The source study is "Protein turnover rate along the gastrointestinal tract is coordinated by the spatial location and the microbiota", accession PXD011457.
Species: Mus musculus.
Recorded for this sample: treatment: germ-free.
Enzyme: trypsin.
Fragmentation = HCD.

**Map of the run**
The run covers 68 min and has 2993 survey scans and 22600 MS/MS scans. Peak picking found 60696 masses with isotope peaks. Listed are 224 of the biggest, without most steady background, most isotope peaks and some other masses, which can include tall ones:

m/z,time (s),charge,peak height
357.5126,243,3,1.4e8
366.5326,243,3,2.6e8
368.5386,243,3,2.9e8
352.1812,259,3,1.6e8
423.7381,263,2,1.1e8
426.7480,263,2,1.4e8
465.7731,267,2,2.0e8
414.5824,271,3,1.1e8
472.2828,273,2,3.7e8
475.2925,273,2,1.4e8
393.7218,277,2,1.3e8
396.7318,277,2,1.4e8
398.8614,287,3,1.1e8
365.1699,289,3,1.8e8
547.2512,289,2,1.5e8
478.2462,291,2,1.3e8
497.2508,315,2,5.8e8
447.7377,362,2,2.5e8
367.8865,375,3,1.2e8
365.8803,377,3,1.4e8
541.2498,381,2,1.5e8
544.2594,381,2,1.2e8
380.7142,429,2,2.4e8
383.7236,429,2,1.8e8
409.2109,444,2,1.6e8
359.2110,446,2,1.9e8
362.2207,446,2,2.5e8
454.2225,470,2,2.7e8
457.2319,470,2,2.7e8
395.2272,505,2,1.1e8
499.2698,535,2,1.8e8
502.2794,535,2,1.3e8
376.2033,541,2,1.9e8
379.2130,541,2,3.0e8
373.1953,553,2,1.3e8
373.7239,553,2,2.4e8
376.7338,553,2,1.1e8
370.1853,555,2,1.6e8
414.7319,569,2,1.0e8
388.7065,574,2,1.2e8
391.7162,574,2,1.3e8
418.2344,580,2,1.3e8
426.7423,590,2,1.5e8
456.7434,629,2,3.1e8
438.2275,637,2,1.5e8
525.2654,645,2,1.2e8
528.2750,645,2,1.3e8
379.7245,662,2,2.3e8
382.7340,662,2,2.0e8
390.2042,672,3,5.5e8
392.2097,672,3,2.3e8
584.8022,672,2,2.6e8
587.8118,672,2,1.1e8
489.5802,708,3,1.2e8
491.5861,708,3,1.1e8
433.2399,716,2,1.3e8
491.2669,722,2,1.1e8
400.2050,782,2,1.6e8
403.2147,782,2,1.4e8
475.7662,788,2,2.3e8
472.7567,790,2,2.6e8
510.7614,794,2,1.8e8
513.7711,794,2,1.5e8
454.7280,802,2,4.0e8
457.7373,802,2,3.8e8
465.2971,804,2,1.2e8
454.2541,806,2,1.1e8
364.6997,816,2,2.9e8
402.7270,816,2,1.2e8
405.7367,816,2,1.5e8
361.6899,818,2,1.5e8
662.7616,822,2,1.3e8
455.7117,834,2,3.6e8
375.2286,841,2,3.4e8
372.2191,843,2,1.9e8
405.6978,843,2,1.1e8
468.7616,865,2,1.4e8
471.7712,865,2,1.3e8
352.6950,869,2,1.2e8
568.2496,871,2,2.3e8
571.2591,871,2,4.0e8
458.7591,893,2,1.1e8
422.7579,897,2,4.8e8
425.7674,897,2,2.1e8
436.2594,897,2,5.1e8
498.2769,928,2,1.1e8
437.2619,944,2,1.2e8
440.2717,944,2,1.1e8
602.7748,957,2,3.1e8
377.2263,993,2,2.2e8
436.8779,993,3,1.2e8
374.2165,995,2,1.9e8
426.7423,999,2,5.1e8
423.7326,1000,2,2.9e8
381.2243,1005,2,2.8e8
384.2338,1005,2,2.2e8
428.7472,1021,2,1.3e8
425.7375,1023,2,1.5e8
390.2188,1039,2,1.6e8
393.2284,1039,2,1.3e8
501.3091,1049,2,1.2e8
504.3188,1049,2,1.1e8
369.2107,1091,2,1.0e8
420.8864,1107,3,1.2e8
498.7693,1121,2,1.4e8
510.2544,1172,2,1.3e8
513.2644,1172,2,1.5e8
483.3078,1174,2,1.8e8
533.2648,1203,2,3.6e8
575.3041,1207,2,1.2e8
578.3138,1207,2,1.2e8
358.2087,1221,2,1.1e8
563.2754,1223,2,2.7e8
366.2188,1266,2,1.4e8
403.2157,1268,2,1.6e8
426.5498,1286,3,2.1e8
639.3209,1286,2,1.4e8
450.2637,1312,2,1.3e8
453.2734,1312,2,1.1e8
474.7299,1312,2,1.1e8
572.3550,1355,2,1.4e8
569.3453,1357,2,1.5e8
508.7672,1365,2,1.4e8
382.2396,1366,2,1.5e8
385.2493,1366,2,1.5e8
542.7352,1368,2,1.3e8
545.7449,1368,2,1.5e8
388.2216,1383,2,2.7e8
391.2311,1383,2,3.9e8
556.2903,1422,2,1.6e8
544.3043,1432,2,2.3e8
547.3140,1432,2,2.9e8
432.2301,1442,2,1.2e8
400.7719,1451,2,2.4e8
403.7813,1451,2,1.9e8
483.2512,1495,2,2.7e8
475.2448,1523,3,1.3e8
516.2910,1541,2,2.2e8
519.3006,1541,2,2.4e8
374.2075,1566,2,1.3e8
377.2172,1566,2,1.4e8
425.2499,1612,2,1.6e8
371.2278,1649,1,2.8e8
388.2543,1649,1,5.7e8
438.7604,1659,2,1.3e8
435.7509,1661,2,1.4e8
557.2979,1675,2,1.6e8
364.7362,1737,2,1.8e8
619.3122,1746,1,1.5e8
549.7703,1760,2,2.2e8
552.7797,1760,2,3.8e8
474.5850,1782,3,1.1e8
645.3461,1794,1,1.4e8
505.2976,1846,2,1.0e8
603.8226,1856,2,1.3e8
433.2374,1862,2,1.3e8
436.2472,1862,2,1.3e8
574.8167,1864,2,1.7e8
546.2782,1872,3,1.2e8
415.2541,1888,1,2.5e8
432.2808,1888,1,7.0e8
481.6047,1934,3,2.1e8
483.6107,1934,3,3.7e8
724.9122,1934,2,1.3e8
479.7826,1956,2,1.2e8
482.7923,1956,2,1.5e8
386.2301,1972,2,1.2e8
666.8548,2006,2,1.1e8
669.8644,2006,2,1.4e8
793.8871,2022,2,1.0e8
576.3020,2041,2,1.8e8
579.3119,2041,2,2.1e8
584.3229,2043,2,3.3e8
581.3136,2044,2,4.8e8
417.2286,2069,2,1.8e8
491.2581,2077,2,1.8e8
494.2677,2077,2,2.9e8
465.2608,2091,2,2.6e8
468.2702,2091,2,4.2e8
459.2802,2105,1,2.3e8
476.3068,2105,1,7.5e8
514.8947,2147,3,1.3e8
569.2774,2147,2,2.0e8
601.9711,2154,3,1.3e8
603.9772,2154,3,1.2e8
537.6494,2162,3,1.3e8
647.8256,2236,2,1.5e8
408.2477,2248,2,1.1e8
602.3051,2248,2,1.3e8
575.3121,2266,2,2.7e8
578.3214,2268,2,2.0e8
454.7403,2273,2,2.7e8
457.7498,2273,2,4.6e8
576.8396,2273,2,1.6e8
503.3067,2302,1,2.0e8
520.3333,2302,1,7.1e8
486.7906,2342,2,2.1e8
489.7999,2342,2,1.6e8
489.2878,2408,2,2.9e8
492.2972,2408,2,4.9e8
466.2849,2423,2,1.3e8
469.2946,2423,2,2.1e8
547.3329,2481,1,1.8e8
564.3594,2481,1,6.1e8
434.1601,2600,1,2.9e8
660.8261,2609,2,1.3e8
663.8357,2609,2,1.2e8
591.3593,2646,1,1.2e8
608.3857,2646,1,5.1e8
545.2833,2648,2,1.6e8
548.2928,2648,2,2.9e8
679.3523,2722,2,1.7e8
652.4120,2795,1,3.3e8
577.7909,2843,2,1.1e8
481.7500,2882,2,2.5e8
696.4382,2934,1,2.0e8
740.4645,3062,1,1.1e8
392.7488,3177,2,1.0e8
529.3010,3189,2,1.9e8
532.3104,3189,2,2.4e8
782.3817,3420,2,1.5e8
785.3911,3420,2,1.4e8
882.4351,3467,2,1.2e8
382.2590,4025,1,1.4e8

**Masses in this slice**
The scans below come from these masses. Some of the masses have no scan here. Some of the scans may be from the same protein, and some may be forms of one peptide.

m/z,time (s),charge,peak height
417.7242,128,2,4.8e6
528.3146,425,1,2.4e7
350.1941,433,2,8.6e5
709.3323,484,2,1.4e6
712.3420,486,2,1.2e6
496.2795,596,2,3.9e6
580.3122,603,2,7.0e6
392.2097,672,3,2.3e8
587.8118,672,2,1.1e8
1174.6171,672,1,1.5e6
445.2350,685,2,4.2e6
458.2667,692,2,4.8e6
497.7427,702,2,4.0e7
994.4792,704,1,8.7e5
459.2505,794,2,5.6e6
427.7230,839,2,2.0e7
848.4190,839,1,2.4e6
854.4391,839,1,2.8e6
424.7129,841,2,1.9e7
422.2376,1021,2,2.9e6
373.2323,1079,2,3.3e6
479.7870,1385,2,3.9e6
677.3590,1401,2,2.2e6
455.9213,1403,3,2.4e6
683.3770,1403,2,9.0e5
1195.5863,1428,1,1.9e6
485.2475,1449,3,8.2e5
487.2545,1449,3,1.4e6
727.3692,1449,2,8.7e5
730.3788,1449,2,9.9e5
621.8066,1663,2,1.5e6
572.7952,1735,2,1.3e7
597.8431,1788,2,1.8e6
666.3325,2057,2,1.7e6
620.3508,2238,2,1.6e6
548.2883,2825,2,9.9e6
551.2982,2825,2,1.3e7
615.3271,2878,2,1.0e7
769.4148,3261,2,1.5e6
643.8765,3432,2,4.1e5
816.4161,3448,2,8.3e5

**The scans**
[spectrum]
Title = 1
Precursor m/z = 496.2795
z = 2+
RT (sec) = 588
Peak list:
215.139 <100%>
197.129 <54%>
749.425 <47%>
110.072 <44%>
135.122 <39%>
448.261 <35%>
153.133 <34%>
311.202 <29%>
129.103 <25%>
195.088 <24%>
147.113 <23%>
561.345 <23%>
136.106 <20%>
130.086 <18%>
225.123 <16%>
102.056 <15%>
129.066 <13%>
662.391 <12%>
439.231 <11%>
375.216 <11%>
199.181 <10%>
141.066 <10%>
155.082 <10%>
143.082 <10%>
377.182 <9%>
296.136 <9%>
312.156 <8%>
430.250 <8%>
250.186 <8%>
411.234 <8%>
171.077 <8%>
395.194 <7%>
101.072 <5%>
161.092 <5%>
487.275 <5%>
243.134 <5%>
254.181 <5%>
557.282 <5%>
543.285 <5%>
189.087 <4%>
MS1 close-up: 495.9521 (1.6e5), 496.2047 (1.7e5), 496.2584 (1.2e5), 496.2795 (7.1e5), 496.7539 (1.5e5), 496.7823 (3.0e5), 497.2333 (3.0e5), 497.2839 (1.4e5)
Ranked matches:
- ELSTLHGTK(+6) (firm, 99%)
Interpreted peaks:
153.133  y1 +K(+6)
254.181  y2 +T
311.202  y3 +G
448.261  y4 +H
561.345  y5 +L
662.391  y6 +T
749.425  y7 +S
375.216  y7(2+)
243.134  b2 +EL
135.122  y1-H2O
136.106  y1-NH3
430.250  y4-H2O
225.123  b2-H2O
312.156  b3-H2O
102.056  a1
215.139  a2
487.275  p-H2O(2+)
161.092  internal-ST-CO
171.077  internal-ST-H2O
189.087  internal-ST
195.088  internal-HG
296.136  internal-HGT
439.231  internal-STLH
110.072  immonium H

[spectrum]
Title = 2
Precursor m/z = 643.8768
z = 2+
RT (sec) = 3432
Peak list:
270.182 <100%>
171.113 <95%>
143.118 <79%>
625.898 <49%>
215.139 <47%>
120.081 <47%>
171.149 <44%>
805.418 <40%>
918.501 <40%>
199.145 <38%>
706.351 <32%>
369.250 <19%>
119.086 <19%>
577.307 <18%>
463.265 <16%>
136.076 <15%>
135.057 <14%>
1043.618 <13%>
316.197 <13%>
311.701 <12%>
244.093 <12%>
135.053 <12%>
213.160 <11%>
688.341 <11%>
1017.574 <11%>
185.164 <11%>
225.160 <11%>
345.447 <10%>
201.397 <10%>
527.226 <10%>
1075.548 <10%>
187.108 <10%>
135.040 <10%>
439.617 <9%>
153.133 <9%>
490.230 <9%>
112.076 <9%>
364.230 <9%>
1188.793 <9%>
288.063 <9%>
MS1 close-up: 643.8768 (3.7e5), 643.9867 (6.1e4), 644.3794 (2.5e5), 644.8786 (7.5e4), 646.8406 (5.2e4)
Ranked matches:
- AVVVLVENFYK(+6) (firm, 99%)
Interpreted peaks:
153.133  y1 +K(+6)
316.197  y2 +Y
463.265  y3 +F
577.307  y4 +N
706.351  y5 +E
805.418  y6 +V
918.501  y7 +L
1017.574  y8 +V
171.113  b2 +AV
270.182  b3 +V
369.250  b4 +V
688.341  y5-H2O
143.118  a2
171.149  internal-VV-CO
185.164  internal-VL-CO
199.145  internal-VV
213.160  internal-VL
244.093  internal-EN
490.230  internal-VENF
120.081  immonium F
136.076  immonium Y

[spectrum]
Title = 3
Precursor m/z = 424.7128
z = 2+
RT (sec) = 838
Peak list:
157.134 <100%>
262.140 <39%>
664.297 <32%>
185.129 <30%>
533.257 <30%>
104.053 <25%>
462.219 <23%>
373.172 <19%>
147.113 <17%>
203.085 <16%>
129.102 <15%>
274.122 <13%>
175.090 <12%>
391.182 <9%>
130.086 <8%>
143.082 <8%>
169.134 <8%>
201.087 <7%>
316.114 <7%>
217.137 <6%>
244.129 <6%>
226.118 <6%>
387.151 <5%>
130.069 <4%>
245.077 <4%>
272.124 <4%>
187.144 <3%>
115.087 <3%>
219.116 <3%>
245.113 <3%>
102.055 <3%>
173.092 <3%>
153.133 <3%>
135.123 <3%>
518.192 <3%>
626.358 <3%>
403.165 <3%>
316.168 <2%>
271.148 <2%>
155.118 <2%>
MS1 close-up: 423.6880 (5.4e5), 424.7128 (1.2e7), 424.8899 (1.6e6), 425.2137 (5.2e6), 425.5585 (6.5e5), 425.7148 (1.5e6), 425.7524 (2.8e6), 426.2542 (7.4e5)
Ranked matches:
- ALMAAEDK (firm, 99%)
Interpreted peaks:
147.113  y1 +K
262.140  y2 +D
391.182  y3 +E
462.219  y4 +A
533.257  y5 +A
664.297  y6 +M
185.129  b2 +AL
316.168  b3 +M
129.102  y1-H2O
130.086  y1-NH3
244.129  y2-H2O
245.113  y2-NH3
373.172  y3-H2O
157.134  a2
115.087  internal-AA-CO
143.082  internal-AA
173.092  internal-AE-CO
175.090  internal-MA-CO
201.087  internal-AE
203.085  internal-MA
245.077  internal-ED
272.124  internal-AAE
274.122  internal-MAA
316.114  internal-AED
387.151  internal-AAED
403.165  internal-MAAE
102.055  immonium E
104.053  immonium M

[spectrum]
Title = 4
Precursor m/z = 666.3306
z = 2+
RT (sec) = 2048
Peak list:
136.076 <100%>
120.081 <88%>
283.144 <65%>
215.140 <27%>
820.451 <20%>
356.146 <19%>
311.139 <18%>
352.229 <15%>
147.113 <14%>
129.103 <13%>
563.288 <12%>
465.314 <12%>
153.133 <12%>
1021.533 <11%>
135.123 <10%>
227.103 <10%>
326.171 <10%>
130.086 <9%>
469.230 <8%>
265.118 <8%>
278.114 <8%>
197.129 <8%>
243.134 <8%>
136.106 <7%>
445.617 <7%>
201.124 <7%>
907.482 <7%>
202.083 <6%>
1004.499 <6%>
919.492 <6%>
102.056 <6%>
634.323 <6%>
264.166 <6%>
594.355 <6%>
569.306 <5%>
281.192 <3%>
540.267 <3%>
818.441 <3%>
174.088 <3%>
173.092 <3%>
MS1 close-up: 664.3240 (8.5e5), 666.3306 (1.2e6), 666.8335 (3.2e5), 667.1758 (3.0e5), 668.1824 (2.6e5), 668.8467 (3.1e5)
Ranked matches:
- FYNSPEELAQK(+6) (firm, 99%)
Interpreted peaks:
153.133  y1 +K(+6)
281.192  y2 +Q
352.229  y3 +A
465.314  y4 +L
594.355  y5 +E
820.451  y7 +PE
907.482  y8 +S
1021.533  y9 +N
311.139  b2 +FY
135.123  y1-H2O
136.106  y1-NH3
264.166  y2-NH3
1004.499  y9-NH3
283.144  a2
174.088  internal-NS-CO
202.083  internal-NS
215.140  internal-EL-CO
227.103  internal-PE
243.134  internal-EL
278.114  internal-YN
356.146  internal-PEE
469.230  internal-PEEL
540.267  internal-PEELA
102.056  immonium E
120.081  immonium F
136.076  immonium Y

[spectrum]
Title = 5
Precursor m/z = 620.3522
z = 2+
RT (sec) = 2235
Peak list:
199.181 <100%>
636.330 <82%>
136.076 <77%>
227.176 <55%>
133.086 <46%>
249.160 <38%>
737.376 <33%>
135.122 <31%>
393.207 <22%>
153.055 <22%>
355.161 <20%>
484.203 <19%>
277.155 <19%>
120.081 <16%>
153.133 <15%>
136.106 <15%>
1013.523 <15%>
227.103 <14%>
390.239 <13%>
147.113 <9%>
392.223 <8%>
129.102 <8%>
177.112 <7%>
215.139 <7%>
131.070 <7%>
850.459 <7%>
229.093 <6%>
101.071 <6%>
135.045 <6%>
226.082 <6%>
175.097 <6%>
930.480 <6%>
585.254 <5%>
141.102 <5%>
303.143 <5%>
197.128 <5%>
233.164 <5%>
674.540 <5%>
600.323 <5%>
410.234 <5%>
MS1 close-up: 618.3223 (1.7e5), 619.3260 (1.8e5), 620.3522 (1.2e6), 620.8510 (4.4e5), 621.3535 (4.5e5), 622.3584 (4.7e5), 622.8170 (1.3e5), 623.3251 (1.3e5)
Ranked matches:
- ILYLTPEQEK(+6) (firm, 99%)
Interpreted peaks:
153.133  y1 +K(+6)
410.234  y3 +QE
636.330  y5 +PE
737.376  y6 +T
850.459  y7 +L
1013.523  y8 +Y
227.176  b2 +IL
390.239  b3 +Y
135.122  y1-H2O
136.106  y1-NH3
392.223  y3-H2O
393.207  y3-NH3
199.181  a2
197.128  internal-LT-H2O
215.139  internal-LT
227.103  internal-PE
249.160  internal-LY-CO
277.155  internal-LY
355.161  internal-PEQ
484.203  internal-PEQE
101.071  immonium Q
136.076  immonium Y

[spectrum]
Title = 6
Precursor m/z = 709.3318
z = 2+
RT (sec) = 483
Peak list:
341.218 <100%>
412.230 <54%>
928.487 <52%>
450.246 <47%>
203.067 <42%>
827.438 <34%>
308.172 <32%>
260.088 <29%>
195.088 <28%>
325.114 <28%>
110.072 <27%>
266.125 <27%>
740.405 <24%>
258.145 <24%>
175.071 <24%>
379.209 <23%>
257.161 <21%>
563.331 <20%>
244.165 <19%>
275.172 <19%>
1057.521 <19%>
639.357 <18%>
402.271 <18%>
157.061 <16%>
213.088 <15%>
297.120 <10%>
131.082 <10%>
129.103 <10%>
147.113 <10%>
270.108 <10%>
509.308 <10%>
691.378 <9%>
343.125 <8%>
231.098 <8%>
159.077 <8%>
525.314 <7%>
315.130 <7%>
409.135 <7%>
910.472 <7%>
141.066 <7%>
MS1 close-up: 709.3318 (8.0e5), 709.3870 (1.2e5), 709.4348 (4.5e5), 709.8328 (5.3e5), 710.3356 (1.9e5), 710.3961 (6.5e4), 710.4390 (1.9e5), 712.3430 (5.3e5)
Ranked matches:
- SDGTETSTNLHQK (firm, 99%)
Interpreted peaks:
147.113  y1 +K
275.172  y2 +Q
412.230  y3 +H
525.314  y4 +L
639.357  y5 +N
740.405  y6 +T
827.438  y7 +S
928.487  y8 +T
1057.521  y9 +E
203.067  b2 +SD
260.088  b3 +G
129.103  y1-H2O
257.161  y2-H2O
258.145  y2-NH3
910.472  y8-H2O
343.125  b4-H2O
175.071  a2
131.082  internal-GT-CO
141.066  internal-GT-H2O
159.077  internal-GT
213.088  internal-TE-H2O
231.098  internal-TE
266.125  internal-HQ
379.209  internal-LHQ
110.072  immonium H

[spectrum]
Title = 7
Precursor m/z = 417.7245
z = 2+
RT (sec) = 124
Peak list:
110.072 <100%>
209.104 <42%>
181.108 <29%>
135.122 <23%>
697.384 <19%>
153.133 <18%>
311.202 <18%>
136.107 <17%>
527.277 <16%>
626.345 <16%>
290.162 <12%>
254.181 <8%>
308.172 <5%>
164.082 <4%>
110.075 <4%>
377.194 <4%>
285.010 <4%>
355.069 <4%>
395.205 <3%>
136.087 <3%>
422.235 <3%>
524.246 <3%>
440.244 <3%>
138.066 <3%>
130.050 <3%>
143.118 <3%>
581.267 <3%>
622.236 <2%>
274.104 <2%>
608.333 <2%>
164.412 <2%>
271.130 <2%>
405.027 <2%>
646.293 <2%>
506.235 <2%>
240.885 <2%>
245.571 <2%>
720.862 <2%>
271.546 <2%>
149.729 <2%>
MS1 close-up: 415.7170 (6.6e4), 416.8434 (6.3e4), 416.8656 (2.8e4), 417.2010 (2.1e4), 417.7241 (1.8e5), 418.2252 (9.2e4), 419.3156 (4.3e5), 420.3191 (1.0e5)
Ranked matches:
- HAVSEGTK(+6) (firm, 99%)
Interpreted peaks:
153.133  y1 +K(+6)
254.181  y2 +T
311.202  y3 +G
440.244  y4 +E
527.277  y5 +S
626.345  y6 +V
697.384  y7 +A
209.104  b2 +HA
308.172  b3 +V
395.205  b4 +S
524.246  b5 +E
581.267  b6 +G
135.122  y1-H2O
136.107  y1-NH3
422.235  y4-H2O
608.333  y6-H2O
290.162  b3-H2O
377.194  b4-H2O
506.235  b5-H2O
181.108  a2
274.104  internal-SEG
110.072  immonium H

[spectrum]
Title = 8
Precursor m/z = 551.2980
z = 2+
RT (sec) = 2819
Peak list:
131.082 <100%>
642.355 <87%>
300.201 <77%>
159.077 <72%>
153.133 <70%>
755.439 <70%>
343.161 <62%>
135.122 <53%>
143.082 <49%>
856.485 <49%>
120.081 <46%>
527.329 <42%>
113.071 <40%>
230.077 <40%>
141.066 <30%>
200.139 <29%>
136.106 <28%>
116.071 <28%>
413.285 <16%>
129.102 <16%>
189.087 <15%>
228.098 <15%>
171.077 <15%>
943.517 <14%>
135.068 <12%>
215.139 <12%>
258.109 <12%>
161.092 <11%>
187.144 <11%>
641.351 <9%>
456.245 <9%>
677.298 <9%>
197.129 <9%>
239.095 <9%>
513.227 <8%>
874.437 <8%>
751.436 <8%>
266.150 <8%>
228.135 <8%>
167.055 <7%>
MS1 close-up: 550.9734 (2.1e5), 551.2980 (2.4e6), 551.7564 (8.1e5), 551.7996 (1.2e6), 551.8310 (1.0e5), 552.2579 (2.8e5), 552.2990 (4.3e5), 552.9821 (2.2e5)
Ranked matches:
- ASSTLDNLFK(+6) (firm, 99%)
Interpreted peaks:
153.133  y1 +K(+6)
300.201  y2 +F
413.285  y3 +L
527.329  y4 +N
642.355  y5 +D
755.439  y6 +L
856.485  y7 +T
943.517  y8 +S
159.077  b2 +AS
135.122  y1-H2O
136.106  y1-NH3
141.066  b2-H2O
228.098  b3-H2O
131.082  a2
161.092  internal-ST-CO
171.077  internal-ST-H2O
187.144  internal-TL-CO
189.087  internal-ST
197.129  internal-TL-H2O
200.139  internal-NL-CO
215.139  internal-TL
228.135  internal-NL
230.077  internal-DN
343.161  internal-LDN
456.245  internal-LDNL
120.081  immonium F

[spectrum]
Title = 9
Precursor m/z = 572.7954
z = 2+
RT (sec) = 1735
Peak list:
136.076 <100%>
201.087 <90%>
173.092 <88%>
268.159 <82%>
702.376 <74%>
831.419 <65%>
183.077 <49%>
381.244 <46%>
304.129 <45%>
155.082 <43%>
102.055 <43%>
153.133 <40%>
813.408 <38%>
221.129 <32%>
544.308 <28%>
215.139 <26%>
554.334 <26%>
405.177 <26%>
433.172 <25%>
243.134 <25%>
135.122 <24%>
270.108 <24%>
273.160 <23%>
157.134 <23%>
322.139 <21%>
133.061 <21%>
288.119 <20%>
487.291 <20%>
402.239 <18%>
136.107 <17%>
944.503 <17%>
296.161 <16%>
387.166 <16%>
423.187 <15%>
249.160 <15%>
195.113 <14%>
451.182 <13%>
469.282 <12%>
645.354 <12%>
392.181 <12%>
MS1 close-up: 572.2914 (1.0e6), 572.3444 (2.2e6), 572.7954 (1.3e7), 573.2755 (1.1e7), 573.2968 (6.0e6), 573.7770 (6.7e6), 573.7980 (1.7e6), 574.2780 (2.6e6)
Ranked matches:
- EAIEGTYIDK(+6) (firm, 99%)
Interpreted peaks:
153.133  y1 +K(+6)
268.159  y2 +D
381.244  y3 +I
544.308  y4 +Y
645.354  y5 +T
702.376  y6 +G
831.419  y7 +E
944.503  y8 +I
201.087  b2 +EA
135.122  y1-H2O
136.107  y1-NH3
813.408  y7-H2O
183.077  b2-H2O
296.161  b3-H2O
102.055  a1
173.092  a2
215.139  internal-IE-CO
243.134  internal-IE
270.108  internal-EGT-H2O
288.119  internal-EGT
304.129  internal-GTY-H2O
322.139  internal-GTY
392.181  internal-YID
451.182  internal-EGTY
136.076  immonium Y

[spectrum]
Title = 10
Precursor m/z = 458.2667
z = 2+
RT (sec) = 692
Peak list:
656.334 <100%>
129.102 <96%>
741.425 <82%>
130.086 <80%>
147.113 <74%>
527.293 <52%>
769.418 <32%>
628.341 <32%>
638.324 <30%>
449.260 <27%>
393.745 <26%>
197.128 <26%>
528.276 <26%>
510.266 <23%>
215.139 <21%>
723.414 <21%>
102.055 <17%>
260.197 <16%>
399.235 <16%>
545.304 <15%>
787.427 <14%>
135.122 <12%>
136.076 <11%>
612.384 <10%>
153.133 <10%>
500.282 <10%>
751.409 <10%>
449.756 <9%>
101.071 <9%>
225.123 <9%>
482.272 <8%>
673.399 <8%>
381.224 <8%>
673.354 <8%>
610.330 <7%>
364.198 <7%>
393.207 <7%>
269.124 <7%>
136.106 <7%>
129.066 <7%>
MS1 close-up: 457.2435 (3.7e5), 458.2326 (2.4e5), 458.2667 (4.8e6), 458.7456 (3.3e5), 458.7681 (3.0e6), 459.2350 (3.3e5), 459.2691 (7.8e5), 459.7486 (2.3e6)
Ranked matches:
- ELREQLK (firm, 98%)
Interpreted peaks:
147.113  y1 +K
260.197  y2 +L
673.399  y5 +REQ
393.745  y6(2+) +L
399.235  b3 +ELR
528.276  b4 +E
656.334  b5 +Q
769.418  b6 +L
129.102  y1-H2O
130.086  y1-NH3
225.123  b2-H2O
381.224  b3-H2O
510.266  b4-H2O
638.324  b5-H2O
751.409  b6-H2O
102.055  a1
215.139  a2
500.282  a4
628.341  a5
741.425  a6
449.260  p-H2O(2+)
449.756  p-NH3(2+)
527.293  internal-LREQ
101.071  immonium Q

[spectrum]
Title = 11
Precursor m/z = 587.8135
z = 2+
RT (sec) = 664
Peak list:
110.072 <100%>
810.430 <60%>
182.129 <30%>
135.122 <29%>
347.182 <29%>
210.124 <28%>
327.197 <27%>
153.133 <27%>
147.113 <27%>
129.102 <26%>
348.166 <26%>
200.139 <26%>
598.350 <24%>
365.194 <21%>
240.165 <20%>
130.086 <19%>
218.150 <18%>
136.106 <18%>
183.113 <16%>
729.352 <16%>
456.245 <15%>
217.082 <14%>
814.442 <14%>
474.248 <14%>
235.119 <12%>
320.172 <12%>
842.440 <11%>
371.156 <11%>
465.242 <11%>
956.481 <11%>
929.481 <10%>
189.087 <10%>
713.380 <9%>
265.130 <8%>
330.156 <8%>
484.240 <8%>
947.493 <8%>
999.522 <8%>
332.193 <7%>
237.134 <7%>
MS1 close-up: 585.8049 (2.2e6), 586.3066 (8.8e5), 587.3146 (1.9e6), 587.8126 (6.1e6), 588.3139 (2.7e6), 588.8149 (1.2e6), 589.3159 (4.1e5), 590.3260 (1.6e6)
Ranked matches:
- QVHPDTGISSK(+6) (firm, 99%)
Interpreted peaks:
153.133  y1 +K(+6)
240.165  y2 +S
327.197  y3 +S
598.350  y6 +TGI
713.380  y7 +D
810.430  y8 +P
947.493  y9 +H
474.248  y9(2+)
365.194  b3 +QVH
135.122  y1-H2O
136.106  y1-NH3
929.481  y9-H2O
465.242  y9-H2O(2+)
210.124  b2-H2O
347.182  b3-H2O
348.166  b3-NH3
200.139  a2
189.087  internal-DT-CO
217.082  internal-DT
235.119  internal-HP
237.134  internal-VH
371.156  internal-PDTG
484.240  internal-PDTGI
110.072  immonium H

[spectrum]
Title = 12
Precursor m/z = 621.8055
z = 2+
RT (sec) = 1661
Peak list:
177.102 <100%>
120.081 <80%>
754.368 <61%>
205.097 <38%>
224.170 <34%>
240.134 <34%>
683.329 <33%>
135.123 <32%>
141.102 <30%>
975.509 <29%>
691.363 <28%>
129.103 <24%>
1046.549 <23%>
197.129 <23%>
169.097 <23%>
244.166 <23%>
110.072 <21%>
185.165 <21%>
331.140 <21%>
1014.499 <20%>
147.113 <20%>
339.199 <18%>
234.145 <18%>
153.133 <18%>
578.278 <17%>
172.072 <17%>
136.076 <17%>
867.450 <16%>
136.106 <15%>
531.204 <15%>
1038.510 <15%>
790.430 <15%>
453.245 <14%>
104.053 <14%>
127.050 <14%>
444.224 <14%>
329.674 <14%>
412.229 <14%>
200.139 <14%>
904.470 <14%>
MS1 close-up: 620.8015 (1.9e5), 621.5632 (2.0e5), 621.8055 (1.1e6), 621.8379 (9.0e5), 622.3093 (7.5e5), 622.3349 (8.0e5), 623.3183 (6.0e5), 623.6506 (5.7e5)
Ranked matches:
- GFGNIATNEDAK(+6) (firm, 99%)
Interpreted peaks:
153.133  y1 +K(+6)
224.170  y2 +A
339.199  y3 +D
683.329  y6 +TNE
754.368  y7 +A
867.450  y8 +I
1038.510  y10 +GN
205.097  b2 +GF
135.123  y1-H2O
136.106  y1-NH3
177.102  a2
172.072  internal-GN
120.081  immonium F

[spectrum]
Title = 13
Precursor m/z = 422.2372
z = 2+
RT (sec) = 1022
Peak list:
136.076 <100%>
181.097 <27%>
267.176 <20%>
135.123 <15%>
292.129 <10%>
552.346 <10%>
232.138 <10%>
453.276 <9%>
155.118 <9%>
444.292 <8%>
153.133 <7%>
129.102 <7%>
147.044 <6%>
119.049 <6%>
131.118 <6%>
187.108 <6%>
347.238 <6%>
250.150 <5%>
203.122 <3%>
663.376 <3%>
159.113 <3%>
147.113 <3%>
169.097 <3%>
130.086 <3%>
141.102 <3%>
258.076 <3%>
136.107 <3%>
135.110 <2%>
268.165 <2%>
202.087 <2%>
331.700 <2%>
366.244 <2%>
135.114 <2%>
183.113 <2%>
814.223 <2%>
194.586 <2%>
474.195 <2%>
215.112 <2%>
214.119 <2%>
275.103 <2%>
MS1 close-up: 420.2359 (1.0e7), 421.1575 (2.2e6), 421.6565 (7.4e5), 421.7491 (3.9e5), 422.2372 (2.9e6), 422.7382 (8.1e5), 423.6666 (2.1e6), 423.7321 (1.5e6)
Ranked matches:
- YQVSVNK(+6) (firm, 99%)
Interpreted peaks:
153.133  y1 +K(+6)
267.176  y2 +N
366.244  y3 +V
453.276  y4 +S
552.346  y5 +V
292.129  b2 +YQ
135.123  y1-H2O
136.107  y1-NH3
250.150  y2-NH3
268.165  y5-NH3(2+)
663.376  y6-NH3
331.700  y6-H2O(2+)
275.103  b2-NH3
159.113  internal-VS-CO
169.097  internal-VS-H2O
187.108  internal-VS
214.119  internal-VN
136.076  immonium Y

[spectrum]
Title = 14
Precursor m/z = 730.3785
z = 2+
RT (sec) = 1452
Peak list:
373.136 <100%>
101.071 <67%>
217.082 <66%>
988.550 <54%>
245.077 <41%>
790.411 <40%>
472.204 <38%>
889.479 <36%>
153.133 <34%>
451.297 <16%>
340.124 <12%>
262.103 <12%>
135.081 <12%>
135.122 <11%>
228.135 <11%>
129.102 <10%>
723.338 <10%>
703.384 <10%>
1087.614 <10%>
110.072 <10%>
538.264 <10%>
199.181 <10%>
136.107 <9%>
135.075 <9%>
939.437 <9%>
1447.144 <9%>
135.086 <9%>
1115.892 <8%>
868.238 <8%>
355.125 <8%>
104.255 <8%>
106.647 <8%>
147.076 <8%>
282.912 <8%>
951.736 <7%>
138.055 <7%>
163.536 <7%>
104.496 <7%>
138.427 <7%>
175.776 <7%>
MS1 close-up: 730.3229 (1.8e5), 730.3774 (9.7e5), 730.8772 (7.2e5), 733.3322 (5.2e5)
Ranked matches:
- DEQVVVSHDANLK(+6) (firm, 99%)
Interpreted peaks:
153.133  y1 +K(+6)
451.297  y4 +ANL
703.384  y6 +HD
790.411  y7 +S
889.479  y8 +V
988.550  y9 +V
1087.614  y10 +V
245.077  b2 +DE
373.136  b3 +Q
472.204  b4 +V
135.122  y1-H2O
136.107  y1-NH3
355.125  b3-H2O
217.082  a2
228.135  internal-QV
340.124  internal-SHD
101.071  immonium Q
110.072  immonium H

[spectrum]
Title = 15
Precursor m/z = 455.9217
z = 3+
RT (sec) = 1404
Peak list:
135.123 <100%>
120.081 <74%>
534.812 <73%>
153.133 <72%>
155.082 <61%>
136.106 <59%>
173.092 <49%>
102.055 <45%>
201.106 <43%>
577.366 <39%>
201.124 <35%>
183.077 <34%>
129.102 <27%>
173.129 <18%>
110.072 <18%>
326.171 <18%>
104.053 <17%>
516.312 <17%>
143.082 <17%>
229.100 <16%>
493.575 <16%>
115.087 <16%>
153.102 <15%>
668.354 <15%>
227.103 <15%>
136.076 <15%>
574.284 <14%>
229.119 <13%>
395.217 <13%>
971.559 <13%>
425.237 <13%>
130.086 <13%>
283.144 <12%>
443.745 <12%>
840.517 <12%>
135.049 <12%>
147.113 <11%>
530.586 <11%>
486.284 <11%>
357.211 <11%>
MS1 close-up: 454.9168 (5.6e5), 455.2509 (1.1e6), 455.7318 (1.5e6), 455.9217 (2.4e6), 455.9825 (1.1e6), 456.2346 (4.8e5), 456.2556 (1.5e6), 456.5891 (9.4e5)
Ranked matches:
- EAPPMEK(+6)PEVVK(+6) (good, 90%)
Interpreted peaks:
153.133  y1 +K(+6)
577.366  y5
840.517  y7 +EK(+6)
971.559  y8 +M
486.284  y8(2+)
534.812  y9(2+) +P
135.123  y1-H2O
136.106  y1-NH3
183.077  b2-H2O
102.055  a1
173.092  a2
326.171  internal-PEV
425.237  internal-PEVV
104.053  immonium M

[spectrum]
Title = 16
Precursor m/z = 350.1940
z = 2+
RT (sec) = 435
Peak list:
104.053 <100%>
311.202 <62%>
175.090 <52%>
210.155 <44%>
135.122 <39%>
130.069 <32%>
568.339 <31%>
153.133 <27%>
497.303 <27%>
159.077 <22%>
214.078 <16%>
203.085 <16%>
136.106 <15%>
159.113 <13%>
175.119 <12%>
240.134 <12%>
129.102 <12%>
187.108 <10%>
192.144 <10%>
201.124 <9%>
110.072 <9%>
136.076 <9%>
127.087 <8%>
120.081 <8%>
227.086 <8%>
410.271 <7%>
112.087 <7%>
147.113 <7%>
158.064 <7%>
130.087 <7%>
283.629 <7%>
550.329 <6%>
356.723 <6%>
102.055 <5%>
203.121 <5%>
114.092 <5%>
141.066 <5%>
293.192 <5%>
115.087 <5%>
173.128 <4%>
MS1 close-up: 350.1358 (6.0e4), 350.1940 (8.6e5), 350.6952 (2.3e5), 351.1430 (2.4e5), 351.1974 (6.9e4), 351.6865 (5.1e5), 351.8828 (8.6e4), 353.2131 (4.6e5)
Ranked matches:
- MASVTGK(+6) (firm, 99%)
Interpreted peaks:
153.133  y1 +K(+6)
210.155  y2 +G
311.202  y3 +T
410.271  y4 +V
497.303  y5 +S
568.339  y6 +A
203.085  b2 +MA
135.122  y1-H2O
136.106  y1-NH3
192.144  y2-H2O
293.192  y3-H2O
550.329  y6-H2O
175.090  a2
141.066  internal-AS-H2O
159.077  internal-AS
159.113  internal-SV-CO
173.128  internal-VT-CO
187.108  internal-SV
201.124  internal-VT
104.053  immonium M

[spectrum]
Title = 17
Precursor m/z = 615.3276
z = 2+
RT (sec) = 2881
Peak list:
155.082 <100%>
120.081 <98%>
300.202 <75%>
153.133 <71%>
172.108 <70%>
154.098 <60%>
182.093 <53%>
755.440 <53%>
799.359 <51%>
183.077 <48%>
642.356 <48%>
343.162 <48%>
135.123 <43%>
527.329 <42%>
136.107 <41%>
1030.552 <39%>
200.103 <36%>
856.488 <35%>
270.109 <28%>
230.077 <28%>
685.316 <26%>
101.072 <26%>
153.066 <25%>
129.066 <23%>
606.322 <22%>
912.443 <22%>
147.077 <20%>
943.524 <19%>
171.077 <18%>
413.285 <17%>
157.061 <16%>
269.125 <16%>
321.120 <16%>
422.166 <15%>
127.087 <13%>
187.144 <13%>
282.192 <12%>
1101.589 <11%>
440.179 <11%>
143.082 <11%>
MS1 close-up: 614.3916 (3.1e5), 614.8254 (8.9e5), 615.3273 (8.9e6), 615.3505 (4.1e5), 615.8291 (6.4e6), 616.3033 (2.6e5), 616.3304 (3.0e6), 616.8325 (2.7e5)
Against scan 8, the neutral mass is about 128.06 Da heavier. Recurring here: scan 8's y1, y2, y3, y4, y5, y6, y7 and y8.
Ranked matches:
- QASSTLDNLFK(+6) (firm, 99%)
Interpreted peaks:
153.133  y1 +K(+6)
300.202  y2 +F
413.285  y3 +L
527.329  y4 +N
642.356  y5 +D
755.440  y6 +L
856.488  y7 +T
943.524  y8 +S
1030.552  y9 +S
1101.589  y10 +A
200.103  b2 +QA
135.123  y1-H2O
136.107  y1-NH3
282.192  y2-H2O
182.093  b2-H2O
183.077  b2-NH3
269.125  b3-H2O
270.109  b3-NH3
685.316  b7-H2O
799.359  b8-H2O
912.443  b9-H2O
101.072  a1
172.108  a2
606.322  p-H2O(2+)
230.077  internal-DN
343.162  internal-LDN
120.081  immonium F

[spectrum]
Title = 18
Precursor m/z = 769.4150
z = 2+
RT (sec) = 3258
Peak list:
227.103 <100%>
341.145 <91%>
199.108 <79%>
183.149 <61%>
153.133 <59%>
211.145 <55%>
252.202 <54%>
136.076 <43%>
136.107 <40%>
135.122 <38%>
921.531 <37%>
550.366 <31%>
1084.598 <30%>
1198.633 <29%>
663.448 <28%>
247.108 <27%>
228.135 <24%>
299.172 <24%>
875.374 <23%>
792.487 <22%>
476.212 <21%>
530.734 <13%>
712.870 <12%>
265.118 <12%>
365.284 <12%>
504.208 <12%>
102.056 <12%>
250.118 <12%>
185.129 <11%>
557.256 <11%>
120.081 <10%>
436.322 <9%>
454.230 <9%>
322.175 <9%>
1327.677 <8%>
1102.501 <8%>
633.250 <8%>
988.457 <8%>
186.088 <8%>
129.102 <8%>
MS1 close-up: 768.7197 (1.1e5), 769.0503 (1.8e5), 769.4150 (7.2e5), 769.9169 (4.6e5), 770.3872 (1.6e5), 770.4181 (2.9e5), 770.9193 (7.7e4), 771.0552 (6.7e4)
Ranked matches:
- LPENYEELNALVK(+6) (firm, 99%)
Interpreted peaks:
153.133  y1 +K(+6)
252.202  y2 +V
365.284  y3 +L
436.322  y4 +A
550.366  y5 +N
663.448  y6 +L
792.487  y7 +E
921.531  y8 +E
1084.598  y9 +Y
1198.633  y10 +N
1327.677  y11 +E
712.870  y12(2+) +P
211.145  b2 +LP
454.230  b4 +EN
875.374  b7 +YEE
988.457  b8 +L
1102.501  b9 +N
135.122  y1-H2O
136.107  y1-NH3
322.175  b3-H2O
183.149  a2
185.129  internal-AL
186.088  internal-NA
199.108  internal-PE-CO
227.103  internal-PE
228.135  internal-LN
299.172  internal-LNA
341.145  internal-PEN
504.208  internal-PENY
633.250  internal-PENYE
102.056  immonium E
136.076  immonium Y

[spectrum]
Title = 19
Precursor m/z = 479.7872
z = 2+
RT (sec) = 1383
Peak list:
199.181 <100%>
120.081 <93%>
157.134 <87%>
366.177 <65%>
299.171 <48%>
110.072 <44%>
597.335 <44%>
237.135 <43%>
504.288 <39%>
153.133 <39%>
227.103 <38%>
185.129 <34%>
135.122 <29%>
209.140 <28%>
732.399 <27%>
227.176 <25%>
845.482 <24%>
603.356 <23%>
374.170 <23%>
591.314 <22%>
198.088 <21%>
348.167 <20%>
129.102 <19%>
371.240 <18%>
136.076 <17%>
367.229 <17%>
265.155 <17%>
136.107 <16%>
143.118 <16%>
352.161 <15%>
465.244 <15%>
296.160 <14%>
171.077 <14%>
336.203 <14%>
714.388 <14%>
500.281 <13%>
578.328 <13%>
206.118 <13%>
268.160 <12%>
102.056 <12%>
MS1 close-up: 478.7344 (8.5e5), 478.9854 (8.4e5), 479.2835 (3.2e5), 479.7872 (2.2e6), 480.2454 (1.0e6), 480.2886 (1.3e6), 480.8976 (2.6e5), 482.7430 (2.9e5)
Ranked matches:
- ILEVHVDK(+6) (firm, 99%)
Interpreted peaks:
153.133  y1 +K(+6)
268.160  y2 +D
367.229  y3 +V
504.288  y4 +H
603.356  y5 +V
732.399  y6 +E
845.482  y7 +L
227.176  b2 +IL
135.122  y1-H2O
136.107  y1-NH3
714.388  y6-H2O
199.181  a2
336.203  internal-VHV
348.167  internal-EVH-H2O
352.161  internal-HVD
366.177  internal-EVH
465.244  internal-EVHV
102.056  immonium E
110.072  immonium H

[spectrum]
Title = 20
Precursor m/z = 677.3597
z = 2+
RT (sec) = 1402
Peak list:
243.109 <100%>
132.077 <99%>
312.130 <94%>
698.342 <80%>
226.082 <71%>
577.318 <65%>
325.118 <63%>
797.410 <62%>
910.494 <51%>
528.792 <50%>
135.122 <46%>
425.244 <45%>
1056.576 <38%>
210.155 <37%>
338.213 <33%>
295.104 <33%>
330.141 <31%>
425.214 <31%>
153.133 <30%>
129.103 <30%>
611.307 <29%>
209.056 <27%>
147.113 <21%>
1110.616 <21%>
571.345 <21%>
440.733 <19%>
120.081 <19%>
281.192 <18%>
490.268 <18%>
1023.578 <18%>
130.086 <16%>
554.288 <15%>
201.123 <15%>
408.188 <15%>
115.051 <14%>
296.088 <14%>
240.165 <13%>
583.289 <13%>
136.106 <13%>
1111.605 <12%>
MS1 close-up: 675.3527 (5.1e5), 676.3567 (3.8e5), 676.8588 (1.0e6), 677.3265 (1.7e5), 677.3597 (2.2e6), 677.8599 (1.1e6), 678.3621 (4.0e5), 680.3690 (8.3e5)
Ranked matches:
- EAPPMEKPEVVK (good, 90%)
Interpreted peaks:
147.113  y1 +K
571.345  y5
1056.576  y9
528.792  y9(2+)
577.318  y10(2+) +P
129.103  y1-H2O
130.086  y1-NH3

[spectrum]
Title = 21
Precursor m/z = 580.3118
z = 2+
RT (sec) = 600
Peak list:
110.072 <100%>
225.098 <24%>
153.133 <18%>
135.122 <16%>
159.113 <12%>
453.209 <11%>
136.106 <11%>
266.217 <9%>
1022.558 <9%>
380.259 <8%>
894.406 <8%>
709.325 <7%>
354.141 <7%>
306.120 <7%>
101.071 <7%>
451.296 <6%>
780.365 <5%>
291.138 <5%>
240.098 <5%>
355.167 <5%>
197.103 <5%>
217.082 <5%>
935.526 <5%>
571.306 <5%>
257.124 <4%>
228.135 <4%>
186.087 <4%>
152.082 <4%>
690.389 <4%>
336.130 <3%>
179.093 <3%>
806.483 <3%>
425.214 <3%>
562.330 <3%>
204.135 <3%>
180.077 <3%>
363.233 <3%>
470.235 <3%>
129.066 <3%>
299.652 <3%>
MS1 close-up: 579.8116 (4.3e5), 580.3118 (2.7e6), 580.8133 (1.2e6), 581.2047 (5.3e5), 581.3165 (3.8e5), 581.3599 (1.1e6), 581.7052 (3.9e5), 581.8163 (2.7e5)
Ranked matches:
- HSEVQQANLK(+6) (firm, 99%)
Interpreted peaks:
153.133  y1 +K(+6)
266.217  y2 +L
380.259  y3 +N
451.296  y4 +A
806.483  y7 +VQQ
935.526  y8 +E
1022.558  y9 +S
225.098  b2 +HS
354.141  b3 +E
453.209  b4 +V
291.138  b5(2+) +Q
709.325  b6 +Q
355.167  b6(2+)
780.365  b7 +A
894.406  b8 +N
135.122  y1-H2O
136.106  y1-NH3
363.233  y3-NH3
562.330  y5-NH3
690.389  y6-NH3
336.130  b3-H2O
197.103  a2
425.214  a4
571.306  p-H2O(2+)
186.087  internal-AN
217.082  internal-SE
228.135  internal-VQ
257.124  internal-QQ
101.071  immonium Q
110.072  immonium H

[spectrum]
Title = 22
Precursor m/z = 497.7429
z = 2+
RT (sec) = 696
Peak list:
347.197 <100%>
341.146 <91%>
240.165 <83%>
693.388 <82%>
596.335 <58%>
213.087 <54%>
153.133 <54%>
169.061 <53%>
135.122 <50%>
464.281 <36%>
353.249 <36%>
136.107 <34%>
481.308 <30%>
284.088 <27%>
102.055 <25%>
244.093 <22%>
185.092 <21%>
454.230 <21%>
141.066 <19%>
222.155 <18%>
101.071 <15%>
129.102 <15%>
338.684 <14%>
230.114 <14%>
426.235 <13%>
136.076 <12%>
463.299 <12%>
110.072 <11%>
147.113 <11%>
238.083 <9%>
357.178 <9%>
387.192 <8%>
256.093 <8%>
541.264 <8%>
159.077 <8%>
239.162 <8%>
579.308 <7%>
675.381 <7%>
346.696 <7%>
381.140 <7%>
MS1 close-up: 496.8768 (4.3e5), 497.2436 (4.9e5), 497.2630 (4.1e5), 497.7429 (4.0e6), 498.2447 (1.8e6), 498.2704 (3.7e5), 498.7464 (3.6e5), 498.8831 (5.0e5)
Ranked matches:
- EGDPDQLSK(+6) (firm, 99%)
Interpreted peaks:
153.133  y1 +K(+6)
240.165  y2 +S
353.249  y3 +L
481.308  y4 +Q
596.335  y5 +D
693.388  y6 +P
347.197  y6(2+)
135.122  y1-H2O
136.107  y1-NH3
222.155  y2-H2O
463.299  y4-H2O
464.281  y4-NH3
579.308  y5-NH3
675.381  y6-H2O
338.684  y6-NH3(2+)
169.061  b2-H2O
284.088  b3-H2O
381.140  b4-H2O
102.055  a1
159.077  a2
185.092  internal-DP-CO
213.087  internal-DP
244.093  internal-DQ
341.146  internal-PDQ
357.178  internal-DQL
454.230  internal-PDQL
541.264  internal-PDQLS
101.071  immonium Q

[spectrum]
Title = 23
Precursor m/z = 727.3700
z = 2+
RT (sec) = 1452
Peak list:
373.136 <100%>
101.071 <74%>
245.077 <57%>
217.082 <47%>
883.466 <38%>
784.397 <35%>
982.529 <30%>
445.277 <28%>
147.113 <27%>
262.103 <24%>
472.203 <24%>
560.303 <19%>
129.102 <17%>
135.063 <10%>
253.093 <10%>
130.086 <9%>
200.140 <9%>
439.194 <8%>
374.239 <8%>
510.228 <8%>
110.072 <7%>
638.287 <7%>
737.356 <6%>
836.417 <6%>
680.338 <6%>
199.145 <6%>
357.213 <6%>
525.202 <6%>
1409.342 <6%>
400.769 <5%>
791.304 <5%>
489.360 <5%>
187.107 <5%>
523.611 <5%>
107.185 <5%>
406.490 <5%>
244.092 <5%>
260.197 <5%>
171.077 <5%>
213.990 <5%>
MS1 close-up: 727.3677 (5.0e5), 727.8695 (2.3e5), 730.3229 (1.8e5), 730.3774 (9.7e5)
Relative to scan 14, the neutral mass is about 6.02 Da lighter. The peaks in common include that scan's b2, b3 and b4. Shifted by that mass: scan 14's y1 to 147.113, y4 to 445.277, y7 to 784.397, y8 to 883.466, y9 to 982.529.
Ranked matches:
- DEQVVVSHDANLK (firm, 99%)
Interpreted peaks:
147.113  y1 +K
260.197  y2 +L
374.239  y3 +N
445.277  y4 +A
560.303  y5 +D
784.397  y7 +SH
883.466  y8 +V
982.529  y9 +V
245.077  b2 +DE
373.136  b3 +Q
472.203  b4 +V
129.102  y1-H2O
130.086  y1-NH3
357.213  y3-NH3
680.338  y6-NH3
217.082  a2
187.107  internal-VS
199.145  internal-VV
253.093  internal-HD
439.194  internal-VSHD
101.071  immonium Q
110.072  immonium H

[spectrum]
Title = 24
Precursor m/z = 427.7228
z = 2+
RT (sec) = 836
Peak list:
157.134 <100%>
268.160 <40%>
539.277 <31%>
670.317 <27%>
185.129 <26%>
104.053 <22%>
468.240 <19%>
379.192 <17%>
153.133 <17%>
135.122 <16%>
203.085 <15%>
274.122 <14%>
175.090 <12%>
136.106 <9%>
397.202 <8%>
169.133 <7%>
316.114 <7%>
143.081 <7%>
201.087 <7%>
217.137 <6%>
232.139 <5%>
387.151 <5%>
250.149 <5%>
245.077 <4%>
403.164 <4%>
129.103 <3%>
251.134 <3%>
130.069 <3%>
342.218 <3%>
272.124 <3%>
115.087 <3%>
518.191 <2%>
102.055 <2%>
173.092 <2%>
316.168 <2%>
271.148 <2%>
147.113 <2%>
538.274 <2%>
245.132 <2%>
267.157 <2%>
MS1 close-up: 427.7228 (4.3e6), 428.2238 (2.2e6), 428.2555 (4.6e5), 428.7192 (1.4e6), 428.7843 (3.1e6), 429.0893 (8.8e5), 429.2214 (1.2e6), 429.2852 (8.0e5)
Against scan 3, the neutral mass is about 6.02 Da heavier. Shared peaks include scan 3's b2 and b3. Moved by the same mass: that scan's y1 to 153.133, y2 to 268.160, y3 to 397.202, y4 to 468.240, y5 to 539.277.
Ranked matches:
- ALMAAEDK(+6) (firm, 99%)
Interpreted peaks:
153.133  y1 +K(+6)
268.160  y2 +D
397.202  y3 +E
468.240  y4 +A
539.277  y5 +A
670.317  y6 +M
185.129  b2 +AL
316.168  b3 +M
135.122  y1-H2O
136.106  y1-NH3
250.149  y2-H2O
251.134  y2-NH3
379.192  y3-H2O
157.134  a2
115.087  internal-AA-CO
143.081  internal-AA
173.092  internal-AE-CO
175.090  internal-MA-CO
201.087  internal-AE
203.085  internal-MA
217.137  internal-LM-CO
245.077  internal-ED
245.132  internal-LM
272.124  internal-AAE
274.122  internal-MAA
316.114  internal-AED
387.151  internal-AAED
403.164  internal-MAAE
102.055  immonium E
104.053  immonium M

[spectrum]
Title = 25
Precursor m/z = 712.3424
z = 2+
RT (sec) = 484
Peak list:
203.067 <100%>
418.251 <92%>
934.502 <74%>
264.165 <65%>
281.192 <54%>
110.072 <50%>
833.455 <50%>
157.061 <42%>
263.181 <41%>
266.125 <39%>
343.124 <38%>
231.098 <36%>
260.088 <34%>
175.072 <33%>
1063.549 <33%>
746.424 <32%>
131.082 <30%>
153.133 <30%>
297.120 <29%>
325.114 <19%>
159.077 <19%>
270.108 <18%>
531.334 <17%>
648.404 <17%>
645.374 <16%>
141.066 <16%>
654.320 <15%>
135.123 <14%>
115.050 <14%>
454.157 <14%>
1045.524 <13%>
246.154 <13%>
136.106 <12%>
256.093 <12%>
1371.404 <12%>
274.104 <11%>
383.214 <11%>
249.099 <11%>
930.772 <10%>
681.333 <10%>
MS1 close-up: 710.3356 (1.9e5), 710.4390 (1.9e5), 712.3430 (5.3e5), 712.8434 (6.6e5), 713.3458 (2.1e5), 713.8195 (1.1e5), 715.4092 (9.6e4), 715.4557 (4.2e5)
Compared with scan 6, the neutral mass is about 6.02 Da heavier. Recurring here: that scan's b2 and b3. Moved by the same mass: scan 6's y1 to 153.133, y2 to 281.192, y3 to 418.251, y4 to 531.334, y5 to 645.374.
Ranked matches:
- SDGTETSTNLHQK(+6) (firm, 99%)
Interpreted peaks:
153.133  y1 +K(+6)
281.192  y2 +Q
418.251  y3 +H
531.334  y4 +L
645.374  y5 +N
746.424  y6 +T
833.455  y7 +S
934.502  y8 +T
1063.549  y9 +E
203.067  b2 +SD
260.088  b3 +G
135.123  y1-H2O
136.106  y1-NH3
263.181  y2-H2O
264.165  y2-NH3
343.124  b4-H2O
175.072  a2
131.082  internal-GT-CO
141.066  internal-GT-H2O
159.077  internal-GT
231.098  internal-TE
256.093  internal-DGT-H2O
266.125  internal-HQ
274.104  internal-DGT
110.072  immonium H

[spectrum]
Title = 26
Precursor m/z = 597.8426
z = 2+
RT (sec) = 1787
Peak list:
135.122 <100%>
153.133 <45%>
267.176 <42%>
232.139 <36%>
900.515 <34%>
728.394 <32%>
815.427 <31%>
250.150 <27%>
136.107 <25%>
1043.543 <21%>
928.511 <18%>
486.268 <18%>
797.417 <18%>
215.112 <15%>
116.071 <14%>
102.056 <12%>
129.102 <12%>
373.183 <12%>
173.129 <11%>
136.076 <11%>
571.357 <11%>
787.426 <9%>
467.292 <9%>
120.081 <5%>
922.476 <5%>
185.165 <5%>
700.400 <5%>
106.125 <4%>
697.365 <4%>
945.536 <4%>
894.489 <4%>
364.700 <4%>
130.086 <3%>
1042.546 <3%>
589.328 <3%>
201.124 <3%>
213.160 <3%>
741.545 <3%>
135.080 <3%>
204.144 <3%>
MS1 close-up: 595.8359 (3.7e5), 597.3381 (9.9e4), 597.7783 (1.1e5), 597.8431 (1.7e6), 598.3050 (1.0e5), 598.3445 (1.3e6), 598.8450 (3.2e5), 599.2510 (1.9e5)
Ranked matches: unknown

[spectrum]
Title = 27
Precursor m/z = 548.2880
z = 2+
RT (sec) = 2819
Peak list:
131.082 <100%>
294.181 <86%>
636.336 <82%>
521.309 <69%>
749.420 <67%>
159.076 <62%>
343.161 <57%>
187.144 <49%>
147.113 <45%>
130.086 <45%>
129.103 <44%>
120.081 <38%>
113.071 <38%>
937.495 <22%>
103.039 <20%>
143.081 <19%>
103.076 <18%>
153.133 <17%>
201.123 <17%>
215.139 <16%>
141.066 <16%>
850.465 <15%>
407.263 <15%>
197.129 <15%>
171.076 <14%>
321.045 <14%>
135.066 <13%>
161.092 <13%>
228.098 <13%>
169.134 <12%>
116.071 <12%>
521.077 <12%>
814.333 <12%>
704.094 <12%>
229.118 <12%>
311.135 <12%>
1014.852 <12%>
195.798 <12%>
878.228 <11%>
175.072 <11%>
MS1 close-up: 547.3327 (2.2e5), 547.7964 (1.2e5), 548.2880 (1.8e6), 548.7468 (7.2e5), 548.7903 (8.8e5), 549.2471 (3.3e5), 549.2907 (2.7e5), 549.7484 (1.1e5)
Against scan 8, the neutral mass is about 6.02 Da lighter. Recurring here: that scan's b2. Shifted by that mass: that scan's y1 to 147.113, y2 to 294.181, y3 to 407.263, y4 to 521.309, y5 to 636.336.
Ranked matches:
- ASSTLDNLFK (firm, 99%)
Interpreted peaks:
147.113  y1 +K
294.181  y2 +F
407.263  y3 +L
521.309  y4 +N
636.336  y5 +D
749.420  y6 +L
850.465  y7 +T
937.495  y8 +S
159.076  b2 +AS
129.103  y1-H2O
130.086  y1-NH3
141.066  b2-H2O
228.098  b3-H2O
131.082  a2
175.072  internal-SS
187.144  internal-TL-CO
197.129  internal-TL-H2O
201.123  internal-LD-CO
215.139  internal-TL
229.118  internal-LD
343.161  internal-LDN
120.081  immonium F

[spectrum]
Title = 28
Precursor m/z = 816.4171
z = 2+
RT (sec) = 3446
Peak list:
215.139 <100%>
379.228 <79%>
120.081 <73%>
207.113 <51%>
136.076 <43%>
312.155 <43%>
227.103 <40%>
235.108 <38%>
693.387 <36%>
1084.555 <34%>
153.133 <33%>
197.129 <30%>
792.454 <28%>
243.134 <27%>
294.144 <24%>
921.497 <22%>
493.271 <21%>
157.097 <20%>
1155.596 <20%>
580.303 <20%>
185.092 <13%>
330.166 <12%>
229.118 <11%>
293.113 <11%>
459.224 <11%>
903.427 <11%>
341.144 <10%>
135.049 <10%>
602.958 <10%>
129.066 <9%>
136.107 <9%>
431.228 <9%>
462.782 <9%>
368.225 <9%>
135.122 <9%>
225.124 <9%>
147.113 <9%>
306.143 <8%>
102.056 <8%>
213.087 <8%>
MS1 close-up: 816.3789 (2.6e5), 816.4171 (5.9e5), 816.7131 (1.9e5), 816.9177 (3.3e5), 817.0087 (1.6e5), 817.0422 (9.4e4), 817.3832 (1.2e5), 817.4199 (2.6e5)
Ranked matches:
- EISFAYEVLSNPEK(+6) (firm, 99%)
Interpreted peaks:
153.133  y1 +K(+6)
379.228  y3 +PE
493.271  y4 +N
580.303  y5 +S
693.387  y6 +L
792.454  y7 +V
921.497  y8 +E
1084.555  y9 +Y
1155.596  y10 +A
243.134  b2 +EI
330.166  b3 +S
135.122  y1-H2O
136.107  y1-NH3
225.124  b2-H2O
312.155  b3-H2O
459.224  b4-H2O
102.056  a1
215.139  a2
207.113  internal-SF-CO
227.103  internal-PE
229.118  internal-EV
235.108  internal-SF
293.113  internal-YE
306.143  internal-SFA
341.144  internal-NPE
120.081  immonium F
136.076  immonium Y

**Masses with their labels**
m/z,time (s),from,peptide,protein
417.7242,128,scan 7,HAVSEGTK(+6),H2bc7 (or a close relative)
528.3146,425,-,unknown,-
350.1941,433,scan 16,MASVTGK(+6),Gpd2
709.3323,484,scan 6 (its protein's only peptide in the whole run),SDGTETSTNLHQK,Prep (rests on one peptide)
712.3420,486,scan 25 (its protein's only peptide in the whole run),SDGTETSTNLHQK(+6),Prep (rests on one peptide)
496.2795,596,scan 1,ELSTLHGTK(+6),Cpb1
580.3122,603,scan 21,HSEVQQANLK(+6),Copb2
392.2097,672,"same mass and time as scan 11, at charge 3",QVHPDTGISSK(+6),H2bc7 (or a close relative)
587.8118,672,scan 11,QVHPDTGISSK(+6),H2bc7 (or a close relative)
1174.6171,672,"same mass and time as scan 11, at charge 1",QVHPDTGISSK(+6),H2bc7 (or a close relative)
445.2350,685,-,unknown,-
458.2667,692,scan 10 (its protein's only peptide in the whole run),ELREQLK,Gcc2 (or a close relative) (rests on one peptide)
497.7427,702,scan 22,EGDPDQLSK(+6),S100g
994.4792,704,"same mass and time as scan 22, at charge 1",EGDPDQLSK(+6),S100g
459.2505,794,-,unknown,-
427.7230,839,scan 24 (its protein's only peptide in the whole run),ALMAAEDK(+6),Tpm1 (rests on one peptide)
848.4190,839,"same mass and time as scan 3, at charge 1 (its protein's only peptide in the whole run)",ALMAAEDK,Tpm1 (rests on one peptide)
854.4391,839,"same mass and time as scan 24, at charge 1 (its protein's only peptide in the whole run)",ALMAAEDK(+6),Tpm1 (rests on one peptide)
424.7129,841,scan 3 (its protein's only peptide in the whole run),ALMAAEDK,Tpm1 (rests on one peptide)
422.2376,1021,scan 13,YQVSVNK(+6),Fgb
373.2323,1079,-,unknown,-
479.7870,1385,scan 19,ILEVHVDK(+6),Dnaja2
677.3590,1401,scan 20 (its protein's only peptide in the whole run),EAPPMEKPEVVK,Rps15 (rests on one peptide)
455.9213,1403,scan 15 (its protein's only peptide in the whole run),EAPPMEK(+6)PEVVK(+6),Rps15 (rests on one peptide)
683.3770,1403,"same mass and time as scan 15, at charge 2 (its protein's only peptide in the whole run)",EAPPMEK(+6)PEVVK(+6),Rps15 (rests on one peptide)
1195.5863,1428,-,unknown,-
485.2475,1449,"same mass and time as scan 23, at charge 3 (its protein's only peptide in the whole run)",DEQVVVSHDANLK,Gdpd1 (rests on one peptide)
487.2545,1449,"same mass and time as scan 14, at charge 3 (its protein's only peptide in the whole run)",DEQVVVSHDANLK(+6),Gdpd1 (rests on one peptide)
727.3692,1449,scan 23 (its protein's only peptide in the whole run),DEQVVVSHDANLK,Gdpd1 (rests on one peptide)
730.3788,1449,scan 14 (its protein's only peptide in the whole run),DEQVVVSHDANLK(+6),Gdpd1 (rests on one peptide)
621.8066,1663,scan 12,GFGNIATNEDAK(+6),Fgb
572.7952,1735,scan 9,EAIEGTYIDK(+6),Rps11
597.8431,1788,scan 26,unknown,-
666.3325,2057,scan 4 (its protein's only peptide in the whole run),FYNSPEELAQK(+6),Aoc1 (rests on one peptide)
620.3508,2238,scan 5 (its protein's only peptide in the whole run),ILYLTPEQEK(+6),Etf1 (rests on one peptide)
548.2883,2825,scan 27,ASSTLDNLFK,S100g
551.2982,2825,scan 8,ASSTLDNLFK(+6),S100g
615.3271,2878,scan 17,QASSTLDNLFK(+6),a variant or close relative of S100g
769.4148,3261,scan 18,LPENYEELNALVK(+6),Cpb1
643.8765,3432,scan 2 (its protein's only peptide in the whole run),AVVVLVENFYK(+6),S100a16 (rests on one peptide)
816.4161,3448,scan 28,EISFAYEVLSNPEK(+6),Dnaja2

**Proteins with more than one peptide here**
- Scans 1 and 18: 2 peptides of Carboxypeptidase B (Cpb1, B2RS76). These scans cover residues 318-330 and 335-343 of its 415 residues.
- Scans 7 and 11: 2 peptides of Histone H2B type 1-F/J/L (H2bc7, P10853). These scans cover residues 48-58 and 110-117 of its 126 residues. Each could also come from a close relative.
- Scans 8, 17, 22 and 27: 3 peptides of Protein S100-G (S100g, P97816) or of its close relatives.
- Scans 12 and 13: 2 peptides of Fibrinogen beta chain (Fgb, Q8K0E8). These scans cover residues 292-303 and 358-364 of its 481 residues.
- Scans 19 and 28: 2 peptides of DnaJ homolog subfamily A member 2 (Dnaja2, Q9QYJ0). These scans cover residues 49-62 and 216-223 of its 412 residues.